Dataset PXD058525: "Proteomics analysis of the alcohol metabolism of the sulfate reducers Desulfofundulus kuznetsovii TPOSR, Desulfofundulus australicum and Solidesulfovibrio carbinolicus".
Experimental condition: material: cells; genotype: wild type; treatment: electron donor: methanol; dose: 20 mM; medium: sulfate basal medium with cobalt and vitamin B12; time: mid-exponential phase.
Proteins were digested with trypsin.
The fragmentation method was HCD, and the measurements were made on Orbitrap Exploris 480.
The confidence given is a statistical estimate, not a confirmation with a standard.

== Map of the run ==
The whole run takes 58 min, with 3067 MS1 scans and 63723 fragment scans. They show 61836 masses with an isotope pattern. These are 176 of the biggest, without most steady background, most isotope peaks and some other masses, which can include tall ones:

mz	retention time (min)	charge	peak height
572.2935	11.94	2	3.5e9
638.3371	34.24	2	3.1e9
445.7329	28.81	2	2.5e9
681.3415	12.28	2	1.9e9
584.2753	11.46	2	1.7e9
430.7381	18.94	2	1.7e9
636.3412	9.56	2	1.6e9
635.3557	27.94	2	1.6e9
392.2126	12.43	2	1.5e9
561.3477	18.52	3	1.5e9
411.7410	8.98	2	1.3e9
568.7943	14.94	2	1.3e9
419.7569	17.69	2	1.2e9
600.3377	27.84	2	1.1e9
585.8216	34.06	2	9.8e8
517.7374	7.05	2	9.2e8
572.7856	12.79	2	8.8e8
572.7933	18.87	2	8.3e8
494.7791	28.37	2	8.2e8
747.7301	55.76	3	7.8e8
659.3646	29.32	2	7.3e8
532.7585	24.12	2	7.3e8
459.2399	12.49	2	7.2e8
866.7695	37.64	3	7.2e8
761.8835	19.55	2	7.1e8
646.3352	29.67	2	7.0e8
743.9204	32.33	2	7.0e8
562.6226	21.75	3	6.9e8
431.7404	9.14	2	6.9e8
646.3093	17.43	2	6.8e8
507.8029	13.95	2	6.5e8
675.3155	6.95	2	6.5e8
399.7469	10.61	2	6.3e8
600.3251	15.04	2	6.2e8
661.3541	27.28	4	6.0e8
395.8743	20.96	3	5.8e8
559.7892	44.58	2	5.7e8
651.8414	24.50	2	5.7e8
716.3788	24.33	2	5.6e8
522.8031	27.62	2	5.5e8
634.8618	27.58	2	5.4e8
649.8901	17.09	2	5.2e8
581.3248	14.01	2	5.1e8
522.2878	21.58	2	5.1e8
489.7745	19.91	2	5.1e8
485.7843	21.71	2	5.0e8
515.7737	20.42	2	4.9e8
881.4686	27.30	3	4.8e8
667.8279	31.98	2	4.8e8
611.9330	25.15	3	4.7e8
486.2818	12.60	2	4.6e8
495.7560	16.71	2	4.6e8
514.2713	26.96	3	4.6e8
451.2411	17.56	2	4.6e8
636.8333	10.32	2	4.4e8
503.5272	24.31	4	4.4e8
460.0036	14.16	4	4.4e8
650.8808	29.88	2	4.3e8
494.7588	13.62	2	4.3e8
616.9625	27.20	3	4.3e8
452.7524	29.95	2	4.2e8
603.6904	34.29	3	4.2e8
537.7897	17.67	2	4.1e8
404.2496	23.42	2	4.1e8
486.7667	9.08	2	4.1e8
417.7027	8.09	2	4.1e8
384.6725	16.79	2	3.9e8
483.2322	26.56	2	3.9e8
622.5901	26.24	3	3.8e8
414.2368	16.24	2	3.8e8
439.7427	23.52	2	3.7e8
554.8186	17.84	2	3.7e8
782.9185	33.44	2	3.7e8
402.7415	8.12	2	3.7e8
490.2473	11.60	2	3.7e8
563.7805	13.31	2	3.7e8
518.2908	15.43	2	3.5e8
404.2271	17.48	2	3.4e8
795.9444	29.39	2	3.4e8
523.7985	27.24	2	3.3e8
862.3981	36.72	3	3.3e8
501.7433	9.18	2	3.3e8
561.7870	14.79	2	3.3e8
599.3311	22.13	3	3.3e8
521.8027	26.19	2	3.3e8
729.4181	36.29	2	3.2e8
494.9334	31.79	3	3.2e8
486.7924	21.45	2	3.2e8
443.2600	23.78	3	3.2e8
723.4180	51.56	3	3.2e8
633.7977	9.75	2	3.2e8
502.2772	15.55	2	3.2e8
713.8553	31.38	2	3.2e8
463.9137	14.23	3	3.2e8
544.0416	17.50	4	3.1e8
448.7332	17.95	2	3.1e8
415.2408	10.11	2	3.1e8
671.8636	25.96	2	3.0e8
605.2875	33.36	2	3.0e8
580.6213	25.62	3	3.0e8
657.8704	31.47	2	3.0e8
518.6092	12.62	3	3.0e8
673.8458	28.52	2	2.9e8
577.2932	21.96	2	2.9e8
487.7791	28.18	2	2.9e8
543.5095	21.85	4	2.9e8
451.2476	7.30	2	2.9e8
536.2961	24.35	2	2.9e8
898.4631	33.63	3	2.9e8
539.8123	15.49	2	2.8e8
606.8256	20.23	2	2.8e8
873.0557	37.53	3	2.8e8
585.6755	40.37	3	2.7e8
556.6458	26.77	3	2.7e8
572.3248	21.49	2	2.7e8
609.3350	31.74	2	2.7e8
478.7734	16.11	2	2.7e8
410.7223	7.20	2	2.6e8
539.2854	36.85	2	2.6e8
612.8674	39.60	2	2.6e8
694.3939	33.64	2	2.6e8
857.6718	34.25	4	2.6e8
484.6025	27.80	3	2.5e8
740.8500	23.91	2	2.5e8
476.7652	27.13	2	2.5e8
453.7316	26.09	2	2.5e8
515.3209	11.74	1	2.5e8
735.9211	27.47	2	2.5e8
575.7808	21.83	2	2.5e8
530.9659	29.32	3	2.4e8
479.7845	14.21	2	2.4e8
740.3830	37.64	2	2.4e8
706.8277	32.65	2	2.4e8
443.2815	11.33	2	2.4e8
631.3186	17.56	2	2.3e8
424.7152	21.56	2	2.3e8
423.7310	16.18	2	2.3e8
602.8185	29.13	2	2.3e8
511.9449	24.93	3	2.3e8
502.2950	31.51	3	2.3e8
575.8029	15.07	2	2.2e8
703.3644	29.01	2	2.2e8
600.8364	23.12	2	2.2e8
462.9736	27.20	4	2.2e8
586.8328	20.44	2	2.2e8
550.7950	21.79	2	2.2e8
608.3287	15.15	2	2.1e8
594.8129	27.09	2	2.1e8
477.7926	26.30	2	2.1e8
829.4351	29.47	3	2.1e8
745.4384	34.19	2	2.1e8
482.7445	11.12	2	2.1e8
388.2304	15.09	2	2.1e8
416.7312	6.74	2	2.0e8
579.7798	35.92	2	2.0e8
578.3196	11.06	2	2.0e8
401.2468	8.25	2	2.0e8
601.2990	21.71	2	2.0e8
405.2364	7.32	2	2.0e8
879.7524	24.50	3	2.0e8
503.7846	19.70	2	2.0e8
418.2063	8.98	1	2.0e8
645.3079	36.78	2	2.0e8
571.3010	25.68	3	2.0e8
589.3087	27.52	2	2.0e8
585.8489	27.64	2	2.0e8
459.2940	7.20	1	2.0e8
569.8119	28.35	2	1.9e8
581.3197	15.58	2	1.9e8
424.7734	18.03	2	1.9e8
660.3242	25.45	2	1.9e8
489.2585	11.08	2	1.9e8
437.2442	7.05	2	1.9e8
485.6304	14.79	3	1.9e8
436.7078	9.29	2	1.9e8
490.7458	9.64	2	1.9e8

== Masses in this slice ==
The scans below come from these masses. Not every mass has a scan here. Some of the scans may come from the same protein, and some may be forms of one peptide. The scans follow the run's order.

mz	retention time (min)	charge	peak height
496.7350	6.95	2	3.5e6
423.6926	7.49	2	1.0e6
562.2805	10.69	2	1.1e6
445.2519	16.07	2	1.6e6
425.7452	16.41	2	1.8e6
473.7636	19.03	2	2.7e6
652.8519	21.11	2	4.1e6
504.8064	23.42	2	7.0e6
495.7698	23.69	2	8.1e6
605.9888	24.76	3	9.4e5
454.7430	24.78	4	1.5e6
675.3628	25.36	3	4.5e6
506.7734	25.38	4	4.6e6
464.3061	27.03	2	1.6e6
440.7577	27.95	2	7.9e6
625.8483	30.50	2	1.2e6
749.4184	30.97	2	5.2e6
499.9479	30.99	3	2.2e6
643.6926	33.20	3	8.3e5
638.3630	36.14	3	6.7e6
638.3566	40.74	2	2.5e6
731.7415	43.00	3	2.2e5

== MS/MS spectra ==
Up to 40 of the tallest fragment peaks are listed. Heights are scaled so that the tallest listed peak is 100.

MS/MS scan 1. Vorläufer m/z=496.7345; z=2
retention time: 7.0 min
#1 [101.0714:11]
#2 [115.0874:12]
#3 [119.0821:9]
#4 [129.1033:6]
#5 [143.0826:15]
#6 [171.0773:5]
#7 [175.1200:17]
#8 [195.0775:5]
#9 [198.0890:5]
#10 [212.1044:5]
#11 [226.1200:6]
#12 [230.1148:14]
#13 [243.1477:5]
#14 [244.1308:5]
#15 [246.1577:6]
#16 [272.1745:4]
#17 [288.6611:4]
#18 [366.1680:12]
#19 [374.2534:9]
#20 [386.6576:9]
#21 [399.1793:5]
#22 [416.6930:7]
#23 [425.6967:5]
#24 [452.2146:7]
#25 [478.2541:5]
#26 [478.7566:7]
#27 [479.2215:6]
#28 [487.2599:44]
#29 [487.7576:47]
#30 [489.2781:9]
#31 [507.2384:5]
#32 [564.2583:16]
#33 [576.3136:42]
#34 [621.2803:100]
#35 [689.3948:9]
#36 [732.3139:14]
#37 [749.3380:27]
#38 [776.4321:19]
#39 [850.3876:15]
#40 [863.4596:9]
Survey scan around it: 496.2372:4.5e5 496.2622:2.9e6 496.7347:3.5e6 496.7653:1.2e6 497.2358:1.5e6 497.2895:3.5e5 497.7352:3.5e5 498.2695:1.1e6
Proposed sequence: AATQGGSNMR (0.99)
Fragment ions:
101.0714,Imm-Q
115.0874,a2
143.0826,b2
175.1200,y1
212.1044,internal TQ-H2O
226.1200,b3-H2O
230.1148,internal TQ
244.1308,b3
366.1680,y7-H2O^2+
416.6930,y8-H2O^2+
425.6967,y8^2+
452.2146,y9-H2O^2+
507.2384,y4
564.2583,y5
621.2803,y6
732.3139,y7-NH3
749.3380,y7
850.3876,y8
Likely also present: QSSISDAKR (2+, m/z 496.26): y3 374.2534, y4 489.2781, y5 576.3136, y6 689.3948, y7 776.4321, y8 863.4596

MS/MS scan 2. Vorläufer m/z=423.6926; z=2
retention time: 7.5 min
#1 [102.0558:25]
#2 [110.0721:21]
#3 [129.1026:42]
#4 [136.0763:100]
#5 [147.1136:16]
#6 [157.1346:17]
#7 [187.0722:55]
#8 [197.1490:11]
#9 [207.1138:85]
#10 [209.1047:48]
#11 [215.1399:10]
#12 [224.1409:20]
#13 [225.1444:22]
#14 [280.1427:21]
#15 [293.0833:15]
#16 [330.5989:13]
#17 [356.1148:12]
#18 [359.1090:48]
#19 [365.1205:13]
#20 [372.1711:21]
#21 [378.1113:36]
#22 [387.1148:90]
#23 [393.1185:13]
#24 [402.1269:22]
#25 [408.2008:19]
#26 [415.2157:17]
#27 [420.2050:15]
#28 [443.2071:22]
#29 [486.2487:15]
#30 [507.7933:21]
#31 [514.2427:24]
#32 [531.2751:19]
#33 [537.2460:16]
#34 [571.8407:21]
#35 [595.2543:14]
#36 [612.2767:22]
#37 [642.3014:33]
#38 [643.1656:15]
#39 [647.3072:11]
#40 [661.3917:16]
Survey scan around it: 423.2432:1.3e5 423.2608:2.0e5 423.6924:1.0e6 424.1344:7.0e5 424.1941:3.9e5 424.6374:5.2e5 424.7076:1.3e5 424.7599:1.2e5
Proposed sequence: AYAHAQEG (0.95)
Fragment ions:
102.0558,Imm-E
110.0721,Imm-H
136.0763,Imm-Y
187.0722,y2-H2O
207.1138,a2
280.1427,internal AHA
408.2008,internal AHAQ
443.2071,b4
486.2487,a5
514.2427,b5
595.2543,y6-NH3
612.2767,y6
642.3014,b6

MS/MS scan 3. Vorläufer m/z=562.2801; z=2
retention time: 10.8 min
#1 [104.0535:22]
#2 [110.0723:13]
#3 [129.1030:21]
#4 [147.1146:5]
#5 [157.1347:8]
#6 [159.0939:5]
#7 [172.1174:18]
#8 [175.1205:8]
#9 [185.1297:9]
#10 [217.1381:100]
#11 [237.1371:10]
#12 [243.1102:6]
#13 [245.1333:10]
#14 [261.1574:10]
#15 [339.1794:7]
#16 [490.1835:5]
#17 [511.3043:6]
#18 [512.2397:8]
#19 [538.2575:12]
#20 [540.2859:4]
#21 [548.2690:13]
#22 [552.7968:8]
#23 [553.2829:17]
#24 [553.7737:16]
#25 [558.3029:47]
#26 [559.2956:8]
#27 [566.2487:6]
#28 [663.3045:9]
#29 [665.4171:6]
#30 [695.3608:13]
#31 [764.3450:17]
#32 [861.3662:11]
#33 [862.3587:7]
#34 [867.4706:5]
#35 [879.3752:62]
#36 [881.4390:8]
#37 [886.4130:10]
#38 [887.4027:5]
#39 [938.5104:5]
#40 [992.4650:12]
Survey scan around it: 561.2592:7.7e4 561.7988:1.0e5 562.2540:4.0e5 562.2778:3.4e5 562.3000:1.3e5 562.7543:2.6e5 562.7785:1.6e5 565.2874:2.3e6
Proposed sequence: GGQWHPASAGR (0.99)
Fragment ions:
110.0723,Imm-H
159.0939,Imm-W
175.1205,y1
243.1102,b3
339.1794,y7-H2O^2+
538.2575,a5
540.2859,y6-H2O
558.3029,y6
566.2487,b5
663.3045,b6
695.3608,y7
881.4390,y8
992.4650,y9-NH3

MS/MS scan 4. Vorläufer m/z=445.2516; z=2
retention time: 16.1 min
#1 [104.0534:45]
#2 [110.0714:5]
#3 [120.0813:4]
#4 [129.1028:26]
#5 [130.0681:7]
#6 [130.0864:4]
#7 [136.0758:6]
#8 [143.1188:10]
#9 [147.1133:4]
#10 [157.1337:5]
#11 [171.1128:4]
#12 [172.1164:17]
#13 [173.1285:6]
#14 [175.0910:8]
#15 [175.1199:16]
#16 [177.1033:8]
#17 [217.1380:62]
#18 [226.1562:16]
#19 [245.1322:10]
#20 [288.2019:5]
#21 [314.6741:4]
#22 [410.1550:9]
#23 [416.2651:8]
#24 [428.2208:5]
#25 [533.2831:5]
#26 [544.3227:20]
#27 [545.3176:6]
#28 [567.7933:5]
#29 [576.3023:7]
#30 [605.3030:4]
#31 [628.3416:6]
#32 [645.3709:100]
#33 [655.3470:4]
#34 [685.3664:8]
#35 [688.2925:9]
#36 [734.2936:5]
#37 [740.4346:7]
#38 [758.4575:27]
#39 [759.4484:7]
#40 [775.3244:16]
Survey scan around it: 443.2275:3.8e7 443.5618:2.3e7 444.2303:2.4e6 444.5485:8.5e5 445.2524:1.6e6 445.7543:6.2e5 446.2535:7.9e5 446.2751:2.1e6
Proposed sequence: MLTQQLR (0.99)
Fragment ions:
104.0534,Imm-M
175.1199,y1
217.1380,a2
245.1322,b2
288.2019,y2
314.6741,y5-NH3^2+
416.2651,y3
544.3227,y4
628.3416,y5-NH3
645.3709,y5
740.4346,y6-H2O
758.4575,y6

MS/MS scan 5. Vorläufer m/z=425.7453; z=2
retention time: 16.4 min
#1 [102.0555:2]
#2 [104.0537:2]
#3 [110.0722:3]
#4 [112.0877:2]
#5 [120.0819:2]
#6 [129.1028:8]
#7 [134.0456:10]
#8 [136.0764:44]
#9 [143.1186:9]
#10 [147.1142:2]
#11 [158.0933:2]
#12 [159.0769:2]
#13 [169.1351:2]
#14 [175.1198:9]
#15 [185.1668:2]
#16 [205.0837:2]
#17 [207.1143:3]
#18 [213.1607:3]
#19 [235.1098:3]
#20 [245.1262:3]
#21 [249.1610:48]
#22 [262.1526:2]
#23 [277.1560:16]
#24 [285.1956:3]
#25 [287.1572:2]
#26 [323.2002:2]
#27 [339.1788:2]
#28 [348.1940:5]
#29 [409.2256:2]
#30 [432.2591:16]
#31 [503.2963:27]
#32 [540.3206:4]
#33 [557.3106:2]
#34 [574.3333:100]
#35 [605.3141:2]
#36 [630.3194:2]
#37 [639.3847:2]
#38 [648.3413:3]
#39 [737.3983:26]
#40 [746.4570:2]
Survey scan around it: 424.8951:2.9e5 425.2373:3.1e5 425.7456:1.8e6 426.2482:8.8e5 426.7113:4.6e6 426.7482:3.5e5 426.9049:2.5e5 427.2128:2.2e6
Proposed sequence: LYAAGISR (0.99)
Fragment ions:
112.0877,Imm-R-NH3
136.0764,Imm-Y
158.0933,y1-NH3
175.1198,y1
207.1143,internal YA-CO
235.1098,internal YA
245.1262,y2-NH3
249.1610,a2
262.1526,y2
277.1560,b2
348.1940,b3
432.2591,y4
503.2963,y5
557.3106,y6-NH3
574.3333,y6
737.3983,y7

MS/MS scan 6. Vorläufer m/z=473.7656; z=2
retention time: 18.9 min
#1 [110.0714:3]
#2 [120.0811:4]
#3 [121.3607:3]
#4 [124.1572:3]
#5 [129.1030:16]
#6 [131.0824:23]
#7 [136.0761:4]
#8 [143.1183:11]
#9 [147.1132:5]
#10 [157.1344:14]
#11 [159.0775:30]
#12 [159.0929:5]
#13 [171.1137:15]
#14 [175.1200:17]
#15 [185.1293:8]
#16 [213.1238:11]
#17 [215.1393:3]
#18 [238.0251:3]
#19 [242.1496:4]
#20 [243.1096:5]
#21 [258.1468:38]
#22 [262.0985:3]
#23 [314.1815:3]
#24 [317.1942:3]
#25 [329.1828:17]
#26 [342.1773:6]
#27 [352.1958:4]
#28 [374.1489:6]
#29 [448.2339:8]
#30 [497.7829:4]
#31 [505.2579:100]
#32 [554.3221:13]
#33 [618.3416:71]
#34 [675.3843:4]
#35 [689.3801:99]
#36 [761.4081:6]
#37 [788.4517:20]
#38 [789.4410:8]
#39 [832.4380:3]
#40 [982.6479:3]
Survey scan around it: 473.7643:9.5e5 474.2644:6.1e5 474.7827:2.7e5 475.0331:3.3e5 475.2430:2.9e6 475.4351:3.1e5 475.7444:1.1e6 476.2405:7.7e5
Proposed sequence: SAVALGMAAR (0.99)
Fragment ions:
131.0824,a2
143.1183,internal AV-CO
157.1344,internal AL-CO
159.0775,b2
171.1137,internal AV
175.1200,y1
185.1293,internal AL
242.1496,internal AVA
258.1468,b3
317.1942,y3
329.1828,b4
448.2339,y4
505.2579,y5
618.3416,y6
689.3801,y7
788.4517,y8

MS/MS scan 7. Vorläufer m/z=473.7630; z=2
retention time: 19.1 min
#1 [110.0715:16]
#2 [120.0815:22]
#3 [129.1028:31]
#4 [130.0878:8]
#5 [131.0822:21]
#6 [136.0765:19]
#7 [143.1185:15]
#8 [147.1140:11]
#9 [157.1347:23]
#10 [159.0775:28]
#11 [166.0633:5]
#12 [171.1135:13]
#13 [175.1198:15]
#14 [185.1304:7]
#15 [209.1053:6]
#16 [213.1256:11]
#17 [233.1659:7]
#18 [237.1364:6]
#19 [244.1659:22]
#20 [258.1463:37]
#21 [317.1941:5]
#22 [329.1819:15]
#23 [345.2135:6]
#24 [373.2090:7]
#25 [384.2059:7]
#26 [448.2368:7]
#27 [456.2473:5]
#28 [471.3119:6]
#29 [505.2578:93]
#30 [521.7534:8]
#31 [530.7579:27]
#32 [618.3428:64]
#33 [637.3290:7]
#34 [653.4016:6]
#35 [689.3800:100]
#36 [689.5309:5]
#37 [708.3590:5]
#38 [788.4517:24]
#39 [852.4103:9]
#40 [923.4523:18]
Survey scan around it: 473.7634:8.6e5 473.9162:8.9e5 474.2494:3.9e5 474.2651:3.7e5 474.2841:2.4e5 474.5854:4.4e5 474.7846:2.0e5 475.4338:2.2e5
The same precursor as scan 6 and at about the same time. The peaks in common include that scan's b4, y1, y3, y4, y5, y6, y7 and y8.
Proposed sequence: SAVALGMAAR (0.99)
Fragment ions:
131.0822,a2
143.1185,internal AV-CO
157.1347,internal AL-CO
159.0775,b2
171.1135,internal AV
175.1198,y1
185.1304,internal AL
258.1463,b3
317.1941,y3
329.1819,b4
448.2368,y4
505.2578,y5
618.3428,y6
689.3800,y7
788.4517,y8
Likely also present: LFVHAGSAYETPK (3+, m/z 473.92): y1 147.1140, y2 244.1659, y3 345.2135, y6 708.3590, y8 852.4103, y9 923.4523

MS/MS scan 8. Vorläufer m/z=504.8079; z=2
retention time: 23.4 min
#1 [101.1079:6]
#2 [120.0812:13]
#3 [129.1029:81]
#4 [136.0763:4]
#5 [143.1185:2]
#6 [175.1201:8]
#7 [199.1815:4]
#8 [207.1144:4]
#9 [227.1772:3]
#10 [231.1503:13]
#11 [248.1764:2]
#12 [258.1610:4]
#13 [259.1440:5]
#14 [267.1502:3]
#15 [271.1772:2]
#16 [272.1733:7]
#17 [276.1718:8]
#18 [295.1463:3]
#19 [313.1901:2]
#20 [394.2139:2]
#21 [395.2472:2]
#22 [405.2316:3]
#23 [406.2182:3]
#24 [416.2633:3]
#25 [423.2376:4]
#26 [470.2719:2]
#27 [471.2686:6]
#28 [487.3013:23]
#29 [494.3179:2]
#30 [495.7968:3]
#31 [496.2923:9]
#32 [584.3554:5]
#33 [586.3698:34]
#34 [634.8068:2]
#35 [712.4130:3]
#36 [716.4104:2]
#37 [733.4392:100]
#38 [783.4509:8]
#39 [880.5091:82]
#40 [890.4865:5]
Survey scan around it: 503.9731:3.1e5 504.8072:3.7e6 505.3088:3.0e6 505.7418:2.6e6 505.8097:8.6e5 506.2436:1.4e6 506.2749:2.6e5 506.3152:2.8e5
Proposed sequence: KFFVAQLR (0.99)
Fragment ions:
101.1079,a1
120.0812,Imm-F
175.1201,y1
248.1764,a2
258.1610,b2-H2O
259.1440,b2-NH3
267.1502,internal FF-CO
271.1772,y2-NH3
276.1718,b2
295.1463,internal FF
313.1901,internal AQL
394.2139,internal FFV
395.2472,a3
405.2316,b3-H2O
406.2182,b3-NH3
416.2633,y3
423.2376,b3
470.2719,y4-NH3
487.3013,y4
495.7968,precursor-H2O^2+
496.2923,precursor-NH3^2+
586.3698,y5
716.4104,y6-NH3
733.4392,y6
880.5091,y7

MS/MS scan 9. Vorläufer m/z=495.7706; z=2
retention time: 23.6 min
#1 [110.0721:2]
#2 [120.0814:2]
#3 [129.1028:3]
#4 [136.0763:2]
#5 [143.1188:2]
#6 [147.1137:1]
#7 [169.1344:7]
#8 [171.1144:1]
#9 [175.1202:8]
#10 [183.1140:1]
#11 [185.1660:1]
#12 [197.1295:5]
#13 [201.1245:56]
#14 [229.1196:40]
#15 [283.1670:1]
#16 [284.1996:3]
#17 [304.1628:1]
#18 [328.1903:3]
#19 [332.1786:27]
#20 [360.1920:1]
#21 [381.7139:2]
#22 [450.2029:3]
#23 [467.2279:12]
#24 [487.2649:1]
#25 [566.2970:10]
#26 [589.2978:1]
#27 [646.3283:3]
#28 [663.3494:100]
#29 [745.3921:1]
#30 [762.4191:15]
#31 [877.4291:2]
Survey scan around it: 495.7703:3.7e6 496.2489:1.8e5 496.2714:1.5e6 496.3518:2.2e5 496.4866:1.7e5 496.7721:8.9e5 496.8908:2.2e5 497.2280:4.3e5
Proposed sequence: DIVPVYER (0.99)
Fragment ions:
136.0763,Imm-Y
169.1344,internal VP-CO
175.1202,y1
197.1295,internal VP
201.1245,a2
229.1196,b2
304.1628,y2
328.1903,b3
332.1786,y5^2+
360.1920,internal PVY
381.7139,y6^2+
450.2029,y3-NH3
467.2279,y3
566.2970,y4
646.3283,y5-NH3
663.3494,y5
745.3921,y6-NH3
762.4191,y6

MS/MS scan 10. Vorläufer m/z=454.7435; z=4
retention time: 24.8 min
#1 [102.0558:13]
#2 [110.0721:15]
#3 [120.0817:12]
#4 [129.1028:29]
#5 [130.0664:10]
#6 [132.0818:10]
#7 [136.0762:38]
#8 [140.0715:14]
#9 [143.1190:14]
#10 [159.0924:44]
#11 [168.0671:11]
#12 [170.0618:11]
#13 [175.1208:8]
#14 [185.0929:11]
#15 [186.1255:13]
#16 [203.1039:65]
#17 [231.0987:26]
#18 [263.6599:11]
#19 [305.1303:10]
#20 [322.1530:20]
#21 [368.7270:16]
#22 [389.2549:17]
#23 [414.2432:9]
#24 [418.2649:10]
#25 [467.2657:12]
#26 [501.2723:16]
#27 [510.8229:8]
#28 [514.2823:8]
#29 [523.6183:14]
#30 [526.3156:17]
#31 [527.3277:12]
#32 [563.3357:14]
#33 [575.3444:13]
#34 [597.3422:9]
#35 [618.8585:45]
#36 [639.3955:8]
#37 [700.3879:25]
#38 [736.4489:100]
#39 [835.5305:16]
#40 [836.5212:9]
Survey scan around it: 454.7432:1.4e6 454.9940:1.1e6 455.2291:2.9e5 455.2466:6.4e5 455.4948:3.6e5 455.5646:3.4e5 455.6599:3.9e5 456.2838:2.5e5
Proposed sequence: TEWYSEGKVPLHTLR (0.99)
Fragment ions:
102.0558,Imm-E
110.0721,Imm-H
136.0762,Imm-Y
159.0924,Imm-W
175.1208,y1
186.1255,y3-H2O^2+
203.1039,a2
231.0987,b2
263.6599,y4^2+
368.7270,y6^2+
389.2549,y3
418.2649,y7^2+
467.2657,y12^3+
510.8229,y9^2+
526.3156,y4
575.3444,y10^2+
618.8585,y11^2+
639.3955,y5
700.3879,y12^2+
736.4489,y6
835.5305,y7

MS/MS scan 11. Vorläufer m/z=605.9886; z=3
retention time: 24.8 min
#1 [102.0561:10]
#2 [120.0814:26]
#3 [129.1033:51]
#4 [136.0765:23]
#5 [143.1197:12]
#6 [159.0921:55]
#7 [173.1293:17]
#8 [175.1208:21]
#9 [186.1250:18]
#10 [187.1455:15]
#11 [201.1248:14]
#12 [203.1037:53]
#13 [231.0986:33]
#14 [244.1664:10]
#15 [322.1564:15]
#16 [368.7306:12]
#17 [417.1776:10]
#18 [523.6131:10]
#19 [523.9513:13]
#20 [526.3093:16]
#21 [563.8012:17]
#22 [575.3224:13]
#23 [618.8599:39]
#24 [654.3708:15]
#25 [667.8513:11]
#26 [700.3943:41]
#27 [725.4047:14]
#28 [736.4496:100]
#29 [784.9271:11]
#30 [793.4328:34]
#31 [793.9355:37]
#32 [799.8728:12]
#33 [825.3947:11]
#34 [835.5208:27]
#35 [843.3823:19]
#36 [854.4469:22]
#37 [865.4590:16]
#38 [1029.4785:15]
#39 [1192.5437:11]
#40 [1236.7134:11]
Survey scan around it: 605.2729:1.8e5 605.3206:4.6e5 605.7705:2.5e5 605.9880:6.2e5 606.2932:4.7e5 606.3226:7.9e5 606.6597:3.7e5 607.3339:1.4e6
The same neutral mass as scan 10, at another charge and at about the same time. Recurring here: scan 10's b2, y1, y4, y6, y6^2+, y7, y11^2+ and y12^2+.
Proposed sequence: TEWYSEGKVPLHTLR (0.99)
Fragment ions:
102.0561,Imm-E
136.0765,Imm-Y
159.0921,Imm-W
175.1208,y1
186.1250,y3-H2O^2+
203.1037,a2
231.0986,b2
368.7306,y6^2+
417.1776,b3
526.3093,y4
618.8599,y11^2+
700.3943,y12^2+
736.4496,y6
784.9271,y13-NH3^2+
793.4328,y13^2+
793.9355,y13^2+ iso1
835.5208,y7
1236.7134,y11

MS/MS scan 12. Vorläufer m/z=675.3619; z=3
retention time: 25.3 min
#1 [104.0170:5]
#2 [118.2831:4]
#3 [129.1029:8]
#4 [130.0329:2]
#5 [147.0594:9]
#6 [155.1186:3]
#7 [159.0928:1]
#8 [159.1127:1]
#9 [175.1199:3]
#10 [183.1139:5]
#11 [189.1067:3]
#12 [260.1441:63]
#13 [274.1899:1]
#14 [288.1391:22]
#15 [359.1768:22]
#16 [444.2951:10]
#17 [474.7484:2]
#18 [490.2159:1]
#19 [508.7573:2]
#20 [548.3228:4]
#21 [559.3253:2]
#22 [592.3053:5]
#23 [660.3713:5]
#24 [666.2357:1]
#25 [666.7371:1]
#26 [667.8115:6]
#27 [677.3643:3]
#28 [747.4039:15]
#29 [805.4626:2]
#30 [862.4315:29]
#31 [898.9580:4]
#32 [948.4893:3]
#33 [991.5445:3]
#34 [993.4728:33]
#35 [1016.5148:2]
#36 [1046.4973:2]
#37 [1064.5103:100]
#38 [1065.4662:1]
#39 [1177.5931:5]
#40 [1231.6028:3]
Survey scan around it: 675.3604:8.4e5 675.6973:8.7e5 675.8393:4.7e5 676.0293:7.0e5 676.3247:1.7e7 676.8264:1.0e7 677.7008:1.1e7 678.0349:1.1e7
Proposed sequence: KVGAYGEQTVWKEPYLR (0.90)
Fragment ions:
159.0928,Imm-W
175.1199,y1
508.7573,b10-NH3^2+
548.3228,y4
660.3713,y10^2+
677.3643,y5
805.4626,y6
898.9580,y15^2+
948.4893,y16^2+
991.5445,y7
1016.5148,b10-NH3

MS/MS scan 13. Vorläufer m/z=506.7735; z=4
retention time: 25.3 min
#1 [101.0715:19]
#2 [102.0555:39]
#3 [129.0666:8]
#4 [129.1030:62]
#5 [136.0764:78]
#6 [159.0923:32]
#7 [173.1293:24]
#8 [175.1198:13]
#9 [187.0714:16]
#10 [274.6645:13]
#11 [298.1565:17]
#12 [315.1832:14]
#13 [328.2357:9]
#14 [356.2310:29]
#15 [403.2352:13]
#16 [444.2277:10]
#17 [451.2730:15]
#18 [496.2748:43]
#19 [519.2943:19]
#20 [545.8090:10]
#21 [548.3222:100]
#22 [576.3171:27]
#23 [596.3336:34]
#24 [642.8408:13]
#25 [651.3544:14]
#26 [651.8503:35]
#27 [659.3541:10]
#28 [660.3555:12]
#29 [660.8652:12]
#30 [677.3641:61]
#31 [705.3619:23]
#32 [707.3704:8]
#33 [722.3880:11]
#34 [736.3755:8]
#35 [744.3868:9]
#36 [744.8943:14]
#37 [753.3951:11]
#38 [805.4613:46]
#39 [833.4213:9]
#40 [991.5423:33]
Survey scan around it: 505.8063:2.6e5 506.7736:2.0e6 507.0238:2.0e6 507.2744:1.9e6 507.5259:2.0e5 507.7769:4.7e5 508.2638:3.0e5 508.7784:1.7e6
Same neutral mass as scan 12, at another charge and at about the same time. Recurring here: that scan's y1, y4, y5, y6 and y7.
Proposed sequence: KVGAYGEQTVWKEPYLR (0.99)
Fragment ions:
101.0715,Imm-Q
102.0555,Imm-E
129.0666,internal GA
136.0764,Imm-Y
159.0923,Imm-W
175.1198,y1
187.0714,internal GE
274.6645,y4^2+
315.1832,internal WK
328.2357,a4
356.2310,b4
403.2352,y6^2+
444.2277,internal WKE
451.2730,y3
496.2748,y7^2+
519.2943,b5
545.8090,y8^2+
548.3222,y4
576.3171,b6
596.3336,y9^2+
651.3544,y10-H2O^2+
651.8503,y10-NH3^2+
659.3541,y5-H2O
677.3641,y5
705.3619,b7
744.3868,y12-H2O^2+
744.8943,y12-H2O^2+ iso1
753.3951,y12^2+
805.4613,y6
833.4213,b8
991.5423,y7

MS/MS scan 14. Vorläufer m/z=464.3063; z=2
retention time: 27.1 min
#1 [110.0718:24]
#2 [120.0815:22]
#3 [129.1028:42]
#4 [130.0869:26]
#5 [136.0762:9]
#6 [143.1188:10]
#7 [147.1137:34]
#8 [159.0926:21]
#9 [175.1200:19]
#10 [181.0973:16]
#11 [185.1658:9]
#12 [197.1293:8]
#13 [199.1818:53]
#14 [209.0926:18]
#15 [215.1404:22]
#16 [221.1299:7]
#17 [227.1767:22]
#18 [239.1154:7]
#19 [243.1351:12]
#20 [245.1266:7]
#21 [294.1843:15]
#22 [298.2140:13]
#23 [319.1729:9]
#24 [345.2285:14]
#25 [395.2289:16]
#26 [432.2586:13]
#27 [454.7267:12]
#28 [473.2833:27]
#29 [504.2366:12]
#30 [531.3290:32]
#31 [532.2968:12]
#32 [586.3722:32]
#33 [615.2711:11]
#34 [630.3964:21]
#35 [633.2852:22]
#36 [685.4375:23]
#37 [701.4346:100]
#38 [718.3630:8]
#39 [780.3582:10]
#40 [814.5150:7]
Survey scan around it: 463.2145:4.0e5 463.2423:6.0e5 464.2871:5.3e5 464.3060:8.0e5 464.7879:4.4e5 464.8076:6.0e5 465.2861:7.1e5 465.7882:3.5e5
Proposed sequence: LIAVVLGSR (0.99)
Fragment ions:
175.1200,y1
199.1818,a2
227.1767,b2
245.1266,y2-NH3
298.2140,b3
319.1729,y3
432.2586,y4
531.3290,y5
630.3964,y6
701.4346,y7
814.5150,y8
Likely also present: ELVIQGLR (2+, m/z 464.29): b2 243.1351, y3 345.2285, y4 473.2833, y5 586.3722, y6 685.4375

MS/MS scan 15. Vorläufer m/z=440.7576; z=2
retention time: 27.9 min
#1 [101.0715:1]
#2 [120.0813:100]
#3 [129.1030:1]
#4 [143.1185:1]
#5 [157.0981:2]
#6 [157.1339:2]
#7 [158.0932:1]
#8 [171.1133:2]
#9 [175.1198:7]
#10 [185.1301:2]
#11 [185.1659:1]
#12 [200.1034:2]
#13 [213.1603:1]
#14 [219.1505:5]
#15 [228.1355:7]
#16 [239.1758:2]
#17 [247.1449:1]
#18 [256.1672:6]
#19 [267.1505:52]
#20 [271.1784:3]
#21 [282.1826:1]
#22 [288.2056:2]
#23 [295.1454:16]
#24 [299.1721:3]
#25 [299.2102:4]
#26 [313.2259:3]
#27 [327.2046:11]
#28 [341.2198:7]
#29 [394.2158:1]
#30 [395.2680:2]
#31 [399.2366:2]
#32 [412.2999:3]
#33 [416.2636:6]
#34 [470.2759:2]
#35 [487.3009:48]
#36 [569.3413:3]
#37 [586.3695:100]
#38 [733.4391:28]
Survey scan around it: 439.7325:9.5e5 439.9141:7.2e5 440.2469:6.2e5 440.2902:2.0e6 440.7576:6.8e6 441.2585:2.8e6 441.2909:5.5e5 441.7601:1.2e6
Against scan 8, this peptide measures about 128.10 Da lighter. Shared peaks include that scan's y1, y3, y4, y5 and y6. Shifted by that mass: that scan's b3 to 295.1454 (b2 here).
Proposed sequence: FFVAQLR (0.99)
Fragment ions:
101.0715,Imm-Q
120.0813,Imm-F
143.1185,internal VA-CO
158.0932,y1-NH3
171.1133,internal VA
175.1198,y1
200.1034,internal AQ
219.1505,internal FV-CO
247.1449,internal FV
267.1505,a2
271.1784,y2-NH3
288.2056,y2
295.1454,b2
299.1721,internal VAQ
394.2158,b3
399.2366,y3-NH3
416.2636,y3
470.2759,y4-NH3
487.3009,y4
569.3413,y5-NH3
586.3695,y5
733.4391,y6

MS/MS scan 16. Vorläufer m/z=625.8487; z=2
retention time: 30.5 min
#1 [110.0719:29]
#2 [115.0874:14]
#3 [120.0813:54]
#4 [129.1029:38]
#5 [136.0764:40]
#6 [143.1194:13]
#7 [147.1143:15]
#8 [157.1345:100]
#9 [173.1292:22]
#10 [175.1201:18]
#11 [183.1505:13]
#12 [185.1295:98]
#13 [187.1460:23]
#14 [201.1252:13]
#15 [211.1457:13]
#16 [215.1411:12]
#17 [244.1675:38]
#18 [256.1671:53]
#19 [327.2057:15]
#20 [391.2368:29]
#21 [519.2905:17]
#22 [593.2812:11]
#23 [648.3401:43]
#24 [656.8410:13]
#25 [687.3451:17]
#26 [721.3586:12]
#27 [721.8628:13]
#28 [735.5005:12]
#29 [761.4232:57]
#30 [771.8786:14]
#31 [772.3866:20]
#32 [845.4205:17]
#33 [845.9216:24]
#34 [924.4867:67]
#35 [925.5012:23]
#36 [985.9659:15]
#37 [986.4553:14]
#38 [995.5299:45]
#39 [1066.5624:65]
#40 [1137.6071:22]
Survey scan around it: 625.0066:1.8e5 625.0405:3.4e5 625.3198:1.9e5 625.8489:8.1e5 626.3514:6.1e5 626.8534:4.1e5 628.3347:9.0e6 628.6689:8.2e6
Proposed sequence: LAAAYLEQFPK (0.99)
Fragment ions:
120.0813,Imm-F
129.1029,y1-H2O
136.0764,Imm-Y
147.1143,y1
157.1345,a2
185.1295,b2
244.1675,y2
256.1671,b3
327.2057,b4
391.2368,y3
519.2905,y4
648.3401,y5
761.4232,y6
924.4867,y7
995.5299,y8
1066.5624,y9
1137.6071,y10

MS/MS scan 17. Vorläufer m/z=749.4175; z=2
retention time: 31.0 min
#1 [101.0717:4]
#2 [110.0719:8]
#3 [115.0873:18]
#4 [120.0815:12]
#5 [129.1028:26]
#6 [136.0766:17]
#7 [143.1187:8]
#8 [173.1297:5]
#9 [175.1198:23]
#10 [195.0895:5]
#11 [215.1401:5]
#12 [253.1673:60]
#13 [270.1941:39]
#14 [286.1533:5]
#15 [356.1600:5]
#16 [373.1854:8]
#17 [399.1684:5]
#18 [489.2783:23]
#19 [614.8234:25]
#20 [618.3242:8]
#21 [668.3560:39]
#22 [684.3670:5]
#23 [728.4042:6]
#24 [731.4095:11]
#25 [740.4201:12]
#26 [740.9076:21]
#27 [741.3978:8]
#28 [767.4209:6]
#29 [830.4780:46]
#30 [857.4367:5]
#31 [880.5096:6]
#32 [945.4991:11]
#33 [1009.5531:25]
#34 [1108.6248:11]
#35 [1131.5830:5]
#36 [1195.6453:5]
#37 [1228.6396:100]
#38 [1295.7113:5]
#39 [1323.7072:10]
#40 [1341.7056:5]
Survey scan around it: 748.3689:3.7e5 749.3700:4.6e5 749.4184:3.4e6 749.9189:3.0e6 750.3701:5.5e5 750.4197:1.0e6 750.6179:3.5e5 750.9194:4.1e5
Proposed sequence: LRPWDVIEVSQR (0.99)
Fragment ions:
101.0717,Imm-Q
175.1198,y1
253.1673,b2-NH3
270.1941,b2
286.1533,y2-NH3
373.1854,y3-NH3
399.1684,internal PWD
489.2783,y4
614.8234,y10^2+
618.3242,y5
668.3560,b5
684.3670,y11-NH3^2+
731.4095,y6
740.9076,precursor-NH3^2+
767.4209,b6
830.4780,y7
880.5096,b7
945.4991,y8
1009.5531,b8
1108.6248,b9
1131.5830,y9
1195.6453,b10
1228.6396,y10
1295.7113,a11
1323.7072,b11

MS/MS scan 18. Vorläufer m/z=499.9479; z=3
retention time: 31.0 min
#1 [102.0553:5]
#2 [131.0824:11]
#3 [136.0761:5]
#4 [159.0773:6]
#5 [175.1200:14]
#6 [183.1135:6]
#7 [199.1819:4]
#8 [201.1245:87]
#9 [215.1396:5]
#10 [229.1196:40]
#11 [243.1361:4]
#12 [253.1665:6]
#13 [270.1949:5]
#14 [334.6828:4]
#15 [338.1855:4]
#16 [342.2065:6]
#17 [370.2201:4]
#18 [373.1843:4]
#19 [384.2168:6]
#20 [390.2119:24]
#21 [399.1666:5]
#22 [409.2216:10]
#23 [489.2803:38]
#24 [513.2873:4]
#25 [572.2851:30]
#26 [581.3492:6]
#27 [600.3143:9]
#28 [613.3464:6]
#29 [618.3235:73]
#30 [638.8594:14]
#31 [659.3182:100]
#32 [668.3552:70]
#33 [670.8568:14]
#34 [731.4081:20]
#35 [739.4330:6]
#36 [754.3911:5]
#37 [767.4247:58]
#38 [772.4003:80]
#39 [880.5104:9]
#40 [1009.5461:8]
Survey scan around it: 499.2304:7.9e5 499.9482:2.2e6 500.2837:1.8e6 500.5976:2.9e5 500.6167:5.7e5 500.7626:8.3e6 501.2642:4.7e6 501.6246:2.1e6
Same neutral mass as scan 17, in a different charge state and at about the same time. Shared peaks include scan 17's b5, b6, b7, b8, y1, y4, y5 and y6.
Proposed sequence: LRPWDVIEVSQR (0.99)
Fragment ions:
102.0553,Imm-E
175.1200,y1
215.1396,internal IE-CO
243.1361,internal IE
253.1665,b2-NH3
270.1949,b2
334.6828,b5^2+
373.1843,y3-NH3
384.2168,b6^2+
390.2119,y3
399.1666,internal PWD
489.2803,y4
600.3143,y5-H2O
618.3235,y5
668.3552,b5
731.4081,y6
739.4330,a6
767.4247,b6
880.5104,b7
1009.5461,b8
Likely also present: DLLSYAYR (2+, m/z 500.76): b2 229.1196, y2 338.1855, b3 342.2065, y3 409.2216, y4 572.2851, y5 659.3182, y6 772.4003

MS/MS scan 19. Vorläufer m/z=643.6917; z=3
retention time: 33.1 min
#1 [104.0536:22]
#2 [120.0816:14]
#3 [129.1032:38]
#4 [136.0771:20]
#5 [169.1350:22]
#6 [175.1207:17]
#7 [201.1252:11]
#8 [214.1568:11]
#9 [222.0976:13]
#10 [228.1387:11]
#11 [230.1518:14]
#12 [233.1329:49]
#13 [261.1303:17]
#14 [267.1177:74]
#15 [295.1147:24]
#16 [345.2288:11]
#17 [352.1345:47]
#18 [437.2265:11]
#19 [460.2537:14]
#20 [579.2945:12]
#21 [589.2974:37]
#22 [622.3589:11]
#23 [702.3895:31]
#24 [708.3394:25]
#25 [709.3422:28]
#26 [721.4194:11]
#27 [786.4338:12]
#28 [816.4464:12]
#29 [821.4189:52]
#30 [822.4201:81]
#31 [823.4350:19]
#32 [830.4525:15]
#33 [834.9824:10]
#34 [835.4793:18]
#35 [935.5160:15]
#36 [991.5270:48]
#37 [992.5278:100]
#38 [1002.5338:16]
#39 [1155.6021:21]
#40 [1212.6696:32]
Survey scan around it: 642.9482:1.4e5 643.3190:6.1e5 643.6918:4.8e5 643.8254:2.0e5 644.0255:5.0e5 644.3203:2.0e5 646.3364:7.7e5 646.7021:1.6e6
Proposed sequence: M[Oxidation]INITKPIATQIEDAVR (0.99)
Fragment ions:
104.0536,Imm-M
175.1207,y1
233.1329,a2
261.1303,b2
345.2288,y3
460.2537,y4
589.2974,b5
622.3589,precursor-CH4SO^3+
702.3895,y6
721.4194,y13^2+
830.4525,y7
834.9824,y15^2+
835.4793,y15^2+ iso1
1002.5338,y9
1212.6696,y11
Likely also present: MYGILEEQFR (2+, m/z 643.32): b2 295.1147, b3 352.1345, y4 579.2945, y5 708.3394, y8 991.5270

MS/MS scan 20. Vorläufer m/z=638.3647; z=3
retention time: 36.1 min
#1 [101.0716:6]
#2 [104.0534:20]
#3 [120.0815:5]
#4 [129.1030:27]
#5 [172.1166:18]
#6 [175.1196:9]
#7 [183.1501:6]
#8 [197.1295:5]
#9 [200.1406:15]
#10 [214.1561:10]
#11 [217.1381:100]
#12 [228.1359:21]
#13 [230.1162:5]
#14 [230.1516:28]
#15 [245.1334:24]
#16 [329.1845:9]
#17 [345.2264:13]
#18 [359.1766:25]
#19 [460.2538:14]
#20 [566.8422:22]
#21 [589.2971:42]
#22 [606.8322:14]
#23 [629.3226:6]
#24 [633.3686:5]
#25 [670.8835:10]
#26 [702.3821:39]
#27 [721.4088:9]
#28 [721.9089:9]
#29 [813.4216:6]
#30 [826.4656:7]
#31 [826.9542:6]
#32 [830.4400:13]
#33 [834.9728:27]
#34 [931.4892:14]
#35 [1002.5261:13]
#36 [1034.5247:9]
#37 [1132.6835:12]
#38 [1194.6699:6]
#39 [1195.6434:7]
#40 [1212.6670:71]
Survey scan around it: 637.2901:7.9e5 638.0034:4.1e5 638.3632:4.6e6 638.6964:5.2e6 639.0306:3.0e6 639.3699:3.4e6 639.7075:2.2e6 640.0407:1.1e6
Against scan 19, this peptide measures about 15.98 Da lighter. The peaks in common include scan 19's y3, y4, y6, y7, y9, y11, y13^2+ and y15^2+.
Proposed sequence: MINITKPIATQIEDAVR (0.90)
Fragment ions:
101.0716,Imm-Q
104.0534,Imm-M
175.1196,y1
200.1406,internal IN-CO
217.1381,a2
228.1359,internal IN
230.1162,internal TQ
230.1516,internal TK
245.1334,b2
329.1845,internal NIT
345.2264,y3
359.1766,b3
460.2538,y4
589.2971,y5
606.8322,y11^2+
670.8835,y12^2+
702.3821,y6
721.4088,y13^2+
721.9089,y13^2+ iso1
813.4216,y7-NH3
826.4656,y15-NH3^2+
830.4400,y7
834.9728,y15^2+
931.4892,y8
1002.5261,y9
1194.6699,b11-NH3
1195.6434,y11-NH3
1212.6670,y11

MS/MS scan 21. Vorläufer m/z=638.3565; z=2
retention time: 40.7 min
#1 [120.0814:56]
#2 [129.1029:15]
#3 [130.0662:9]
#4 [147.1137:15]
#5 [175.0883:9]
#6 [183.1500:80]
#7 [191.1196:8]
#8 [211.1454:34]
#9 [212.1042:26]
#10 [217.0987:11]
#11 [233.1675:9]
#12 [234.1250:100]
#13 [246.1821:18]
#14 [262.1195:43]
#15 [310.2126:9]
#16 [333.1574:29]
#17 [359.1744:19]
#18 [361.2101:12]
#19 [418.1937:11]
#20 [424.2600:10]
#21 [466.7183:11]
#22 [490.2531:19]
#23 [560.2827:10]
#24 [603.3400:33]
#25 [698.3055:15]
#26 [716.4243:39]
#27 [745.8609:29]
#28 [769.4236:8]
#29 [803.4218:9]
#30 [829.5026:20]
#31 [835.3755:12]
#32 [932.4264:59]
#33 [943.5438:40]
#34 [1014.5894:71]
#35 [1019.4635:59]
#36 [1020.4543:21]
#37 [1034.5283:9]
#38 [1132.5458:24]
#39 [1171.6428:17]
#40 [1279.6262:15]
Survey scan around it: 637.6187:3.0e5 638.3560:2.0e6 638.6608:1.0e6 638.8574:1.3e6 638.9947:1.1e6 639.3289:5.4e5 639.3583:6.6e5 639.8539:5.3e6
Proposed sequence: NFANLLLEDVK (0.99)
Fragment ions:
120.0814,Imm-F
129.1029,y1-H2O
147.1137,y1
234.1250,a2
246.1821,y2
262.1195,b2
333.1574,b3
361.2101,y3
490.2531,y4
560.2827,b5
603.3400,y5
716.4243,y6
769.4236,b7-NH3
829.5026,y7
943.5438,y8
1014.5894,y9

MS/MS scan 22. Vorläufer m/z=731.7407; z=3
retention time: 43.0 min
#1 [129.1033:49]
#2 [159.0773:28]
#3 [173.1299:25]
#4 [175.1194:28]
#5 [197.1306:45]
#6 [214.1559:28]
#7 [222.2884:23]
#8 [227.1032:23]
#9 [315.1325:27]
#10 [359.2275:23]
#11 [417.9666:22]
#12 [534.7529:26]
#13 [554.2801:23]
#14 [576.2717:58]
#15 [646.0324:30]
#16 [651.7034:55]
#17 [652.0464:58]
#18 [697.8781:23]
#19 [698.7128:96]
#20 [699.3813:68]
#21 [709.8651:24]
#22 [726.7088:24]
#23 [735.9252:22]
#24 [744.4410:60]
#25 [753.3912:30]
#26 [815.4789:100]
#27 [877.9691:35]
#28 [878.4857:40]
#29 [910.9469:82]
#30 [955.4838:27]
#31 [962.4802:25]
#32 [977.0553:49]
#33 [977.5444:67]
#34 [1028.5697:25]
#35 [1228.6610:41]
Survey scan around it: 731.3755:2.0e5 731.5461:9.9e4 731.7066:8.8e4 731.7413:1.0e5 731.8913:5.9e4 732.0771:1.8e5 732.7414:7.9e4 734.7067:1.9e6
Proposed sequence: VPELDAQLVAENVAAQIEKR (0.90)
Fragment ions:
175.1194,y1
197.1306,b2
315.1325,internal DAQ
554.2801,b5
698.7128,y19^3+
744.4410,y6
753.3912,b7
815.4789,y7
877.9691,y16^2+
1028.5697,y9
1228.6610,y11

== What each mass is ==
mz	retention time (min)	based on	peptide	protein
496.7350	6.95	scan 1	AATQGGSNMR	D-alanyl-D-alanine carboxypeptidase (A0A4P6HQ45)
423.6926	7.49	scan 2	AYAHAQEG	rpsC
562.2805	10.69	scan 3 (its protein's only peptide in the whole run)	GGQWHPASAGR	Resolvase (A0A4P6HJ82) (rests on one peptide)
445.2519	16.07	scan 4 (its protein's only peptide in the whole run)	MLTQQLR	Transcriptional regulator (A0A4P6HP41) (rests on one peptide)
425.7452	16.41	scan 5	LYAAGISR	rpsC
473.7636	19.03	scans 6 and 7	SAVALGMAAR	Class I SAM-dependent methyltransferase (A0A4P6HRT5)
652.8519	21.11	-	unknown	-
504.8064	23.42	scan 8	KFFVAQLR	Class I SAM-dependent methyltransferase (A0A4P6HRT5)
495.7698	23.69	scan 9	DIVPVYER	Class I SAM-dependent methyltransferase (A0A4P6HRT5)
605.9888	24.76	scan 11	TEWYSEGKVPLHTLR	rpsC
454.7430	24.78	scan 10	TEWYSEGKVPLHTLR	rpsC
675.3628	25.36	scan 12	KVGAYGEQTVWKEPYLR	Class I SAM-dependent methyltransferase (A0A4P6HRT5)
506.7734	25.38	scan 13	KVGAYGEQTVWKEPYLR	Class I SAM-dependent methyltransferase (A0A4P6HRT5)
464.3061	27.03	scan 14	LIAVVLGSR	D-alanyl-D-alanine carboxypeptidase (A0A4P6HQ45)
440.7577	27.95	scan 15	FFVAQLR	Class I SAM-dependent methyltransferase (A0A4P6HRT5)
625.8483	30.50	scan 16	LAAAYLEQFPK	D-alanyl-D-alanine carboxypeptidase (A0A4P6HQ45)
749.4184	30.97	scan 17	LRPWDVIEVSQR	D-alanyl-D-alanine carboxypeptidase (A0A4P6HQ45)
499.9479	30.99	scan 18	LRPWDVIEVSQR	D-alanyl-D-alanine carboxypeptidase (A0A4P6HQ45)
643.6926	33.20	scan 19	M[Oxidation]INITKPIATQIEDAVR	Class I SAM-dependent methyltransferase (A0A4P6HRT5)
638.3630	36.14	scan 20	MINITKPIATQIEDAVR	Class I SAM-dependent methyltransferase (A0A4P6HRT5)
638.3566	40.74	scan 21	NFANLLLEDVK	rpsC
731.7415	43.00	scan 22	VPELDAQLVAENVAAQIEKR	rpsC

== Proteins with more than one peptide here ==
- Scans 1, 14, 16, 17 and 18: 4 peptides of D-alanyl-D-alanine carboxypeptidase (C3Y92_19165, A0A4P6HQ45, Solidesulfovibrio carbinolicus). These scans cover residues 165-186, 265-275 and 331-339 of its 386 residues.
- Scans 2, 5, 10, 11, 21 and 22: 5 peptides of Small ribosomal subunit protein uS3 (rpsC, A0A1M6G884, Desulfofundulus thermosubterraneus). These scans cover residues 28-38, 47-54, 108-127, 165-179 and 222-229 of its 229 residues.
- Scans 6, 7, 8, 9, 12, 13, 15, 19 and 20: 6 peptides of Class I SAM-dependent methyltransferase (C3Y92_20080, A0A4P6HRT5, Solidesulfovibrio carbinolicus). These scans cover residues 1-17, 55-64, 101-125 and 232-239 of its 239 residues.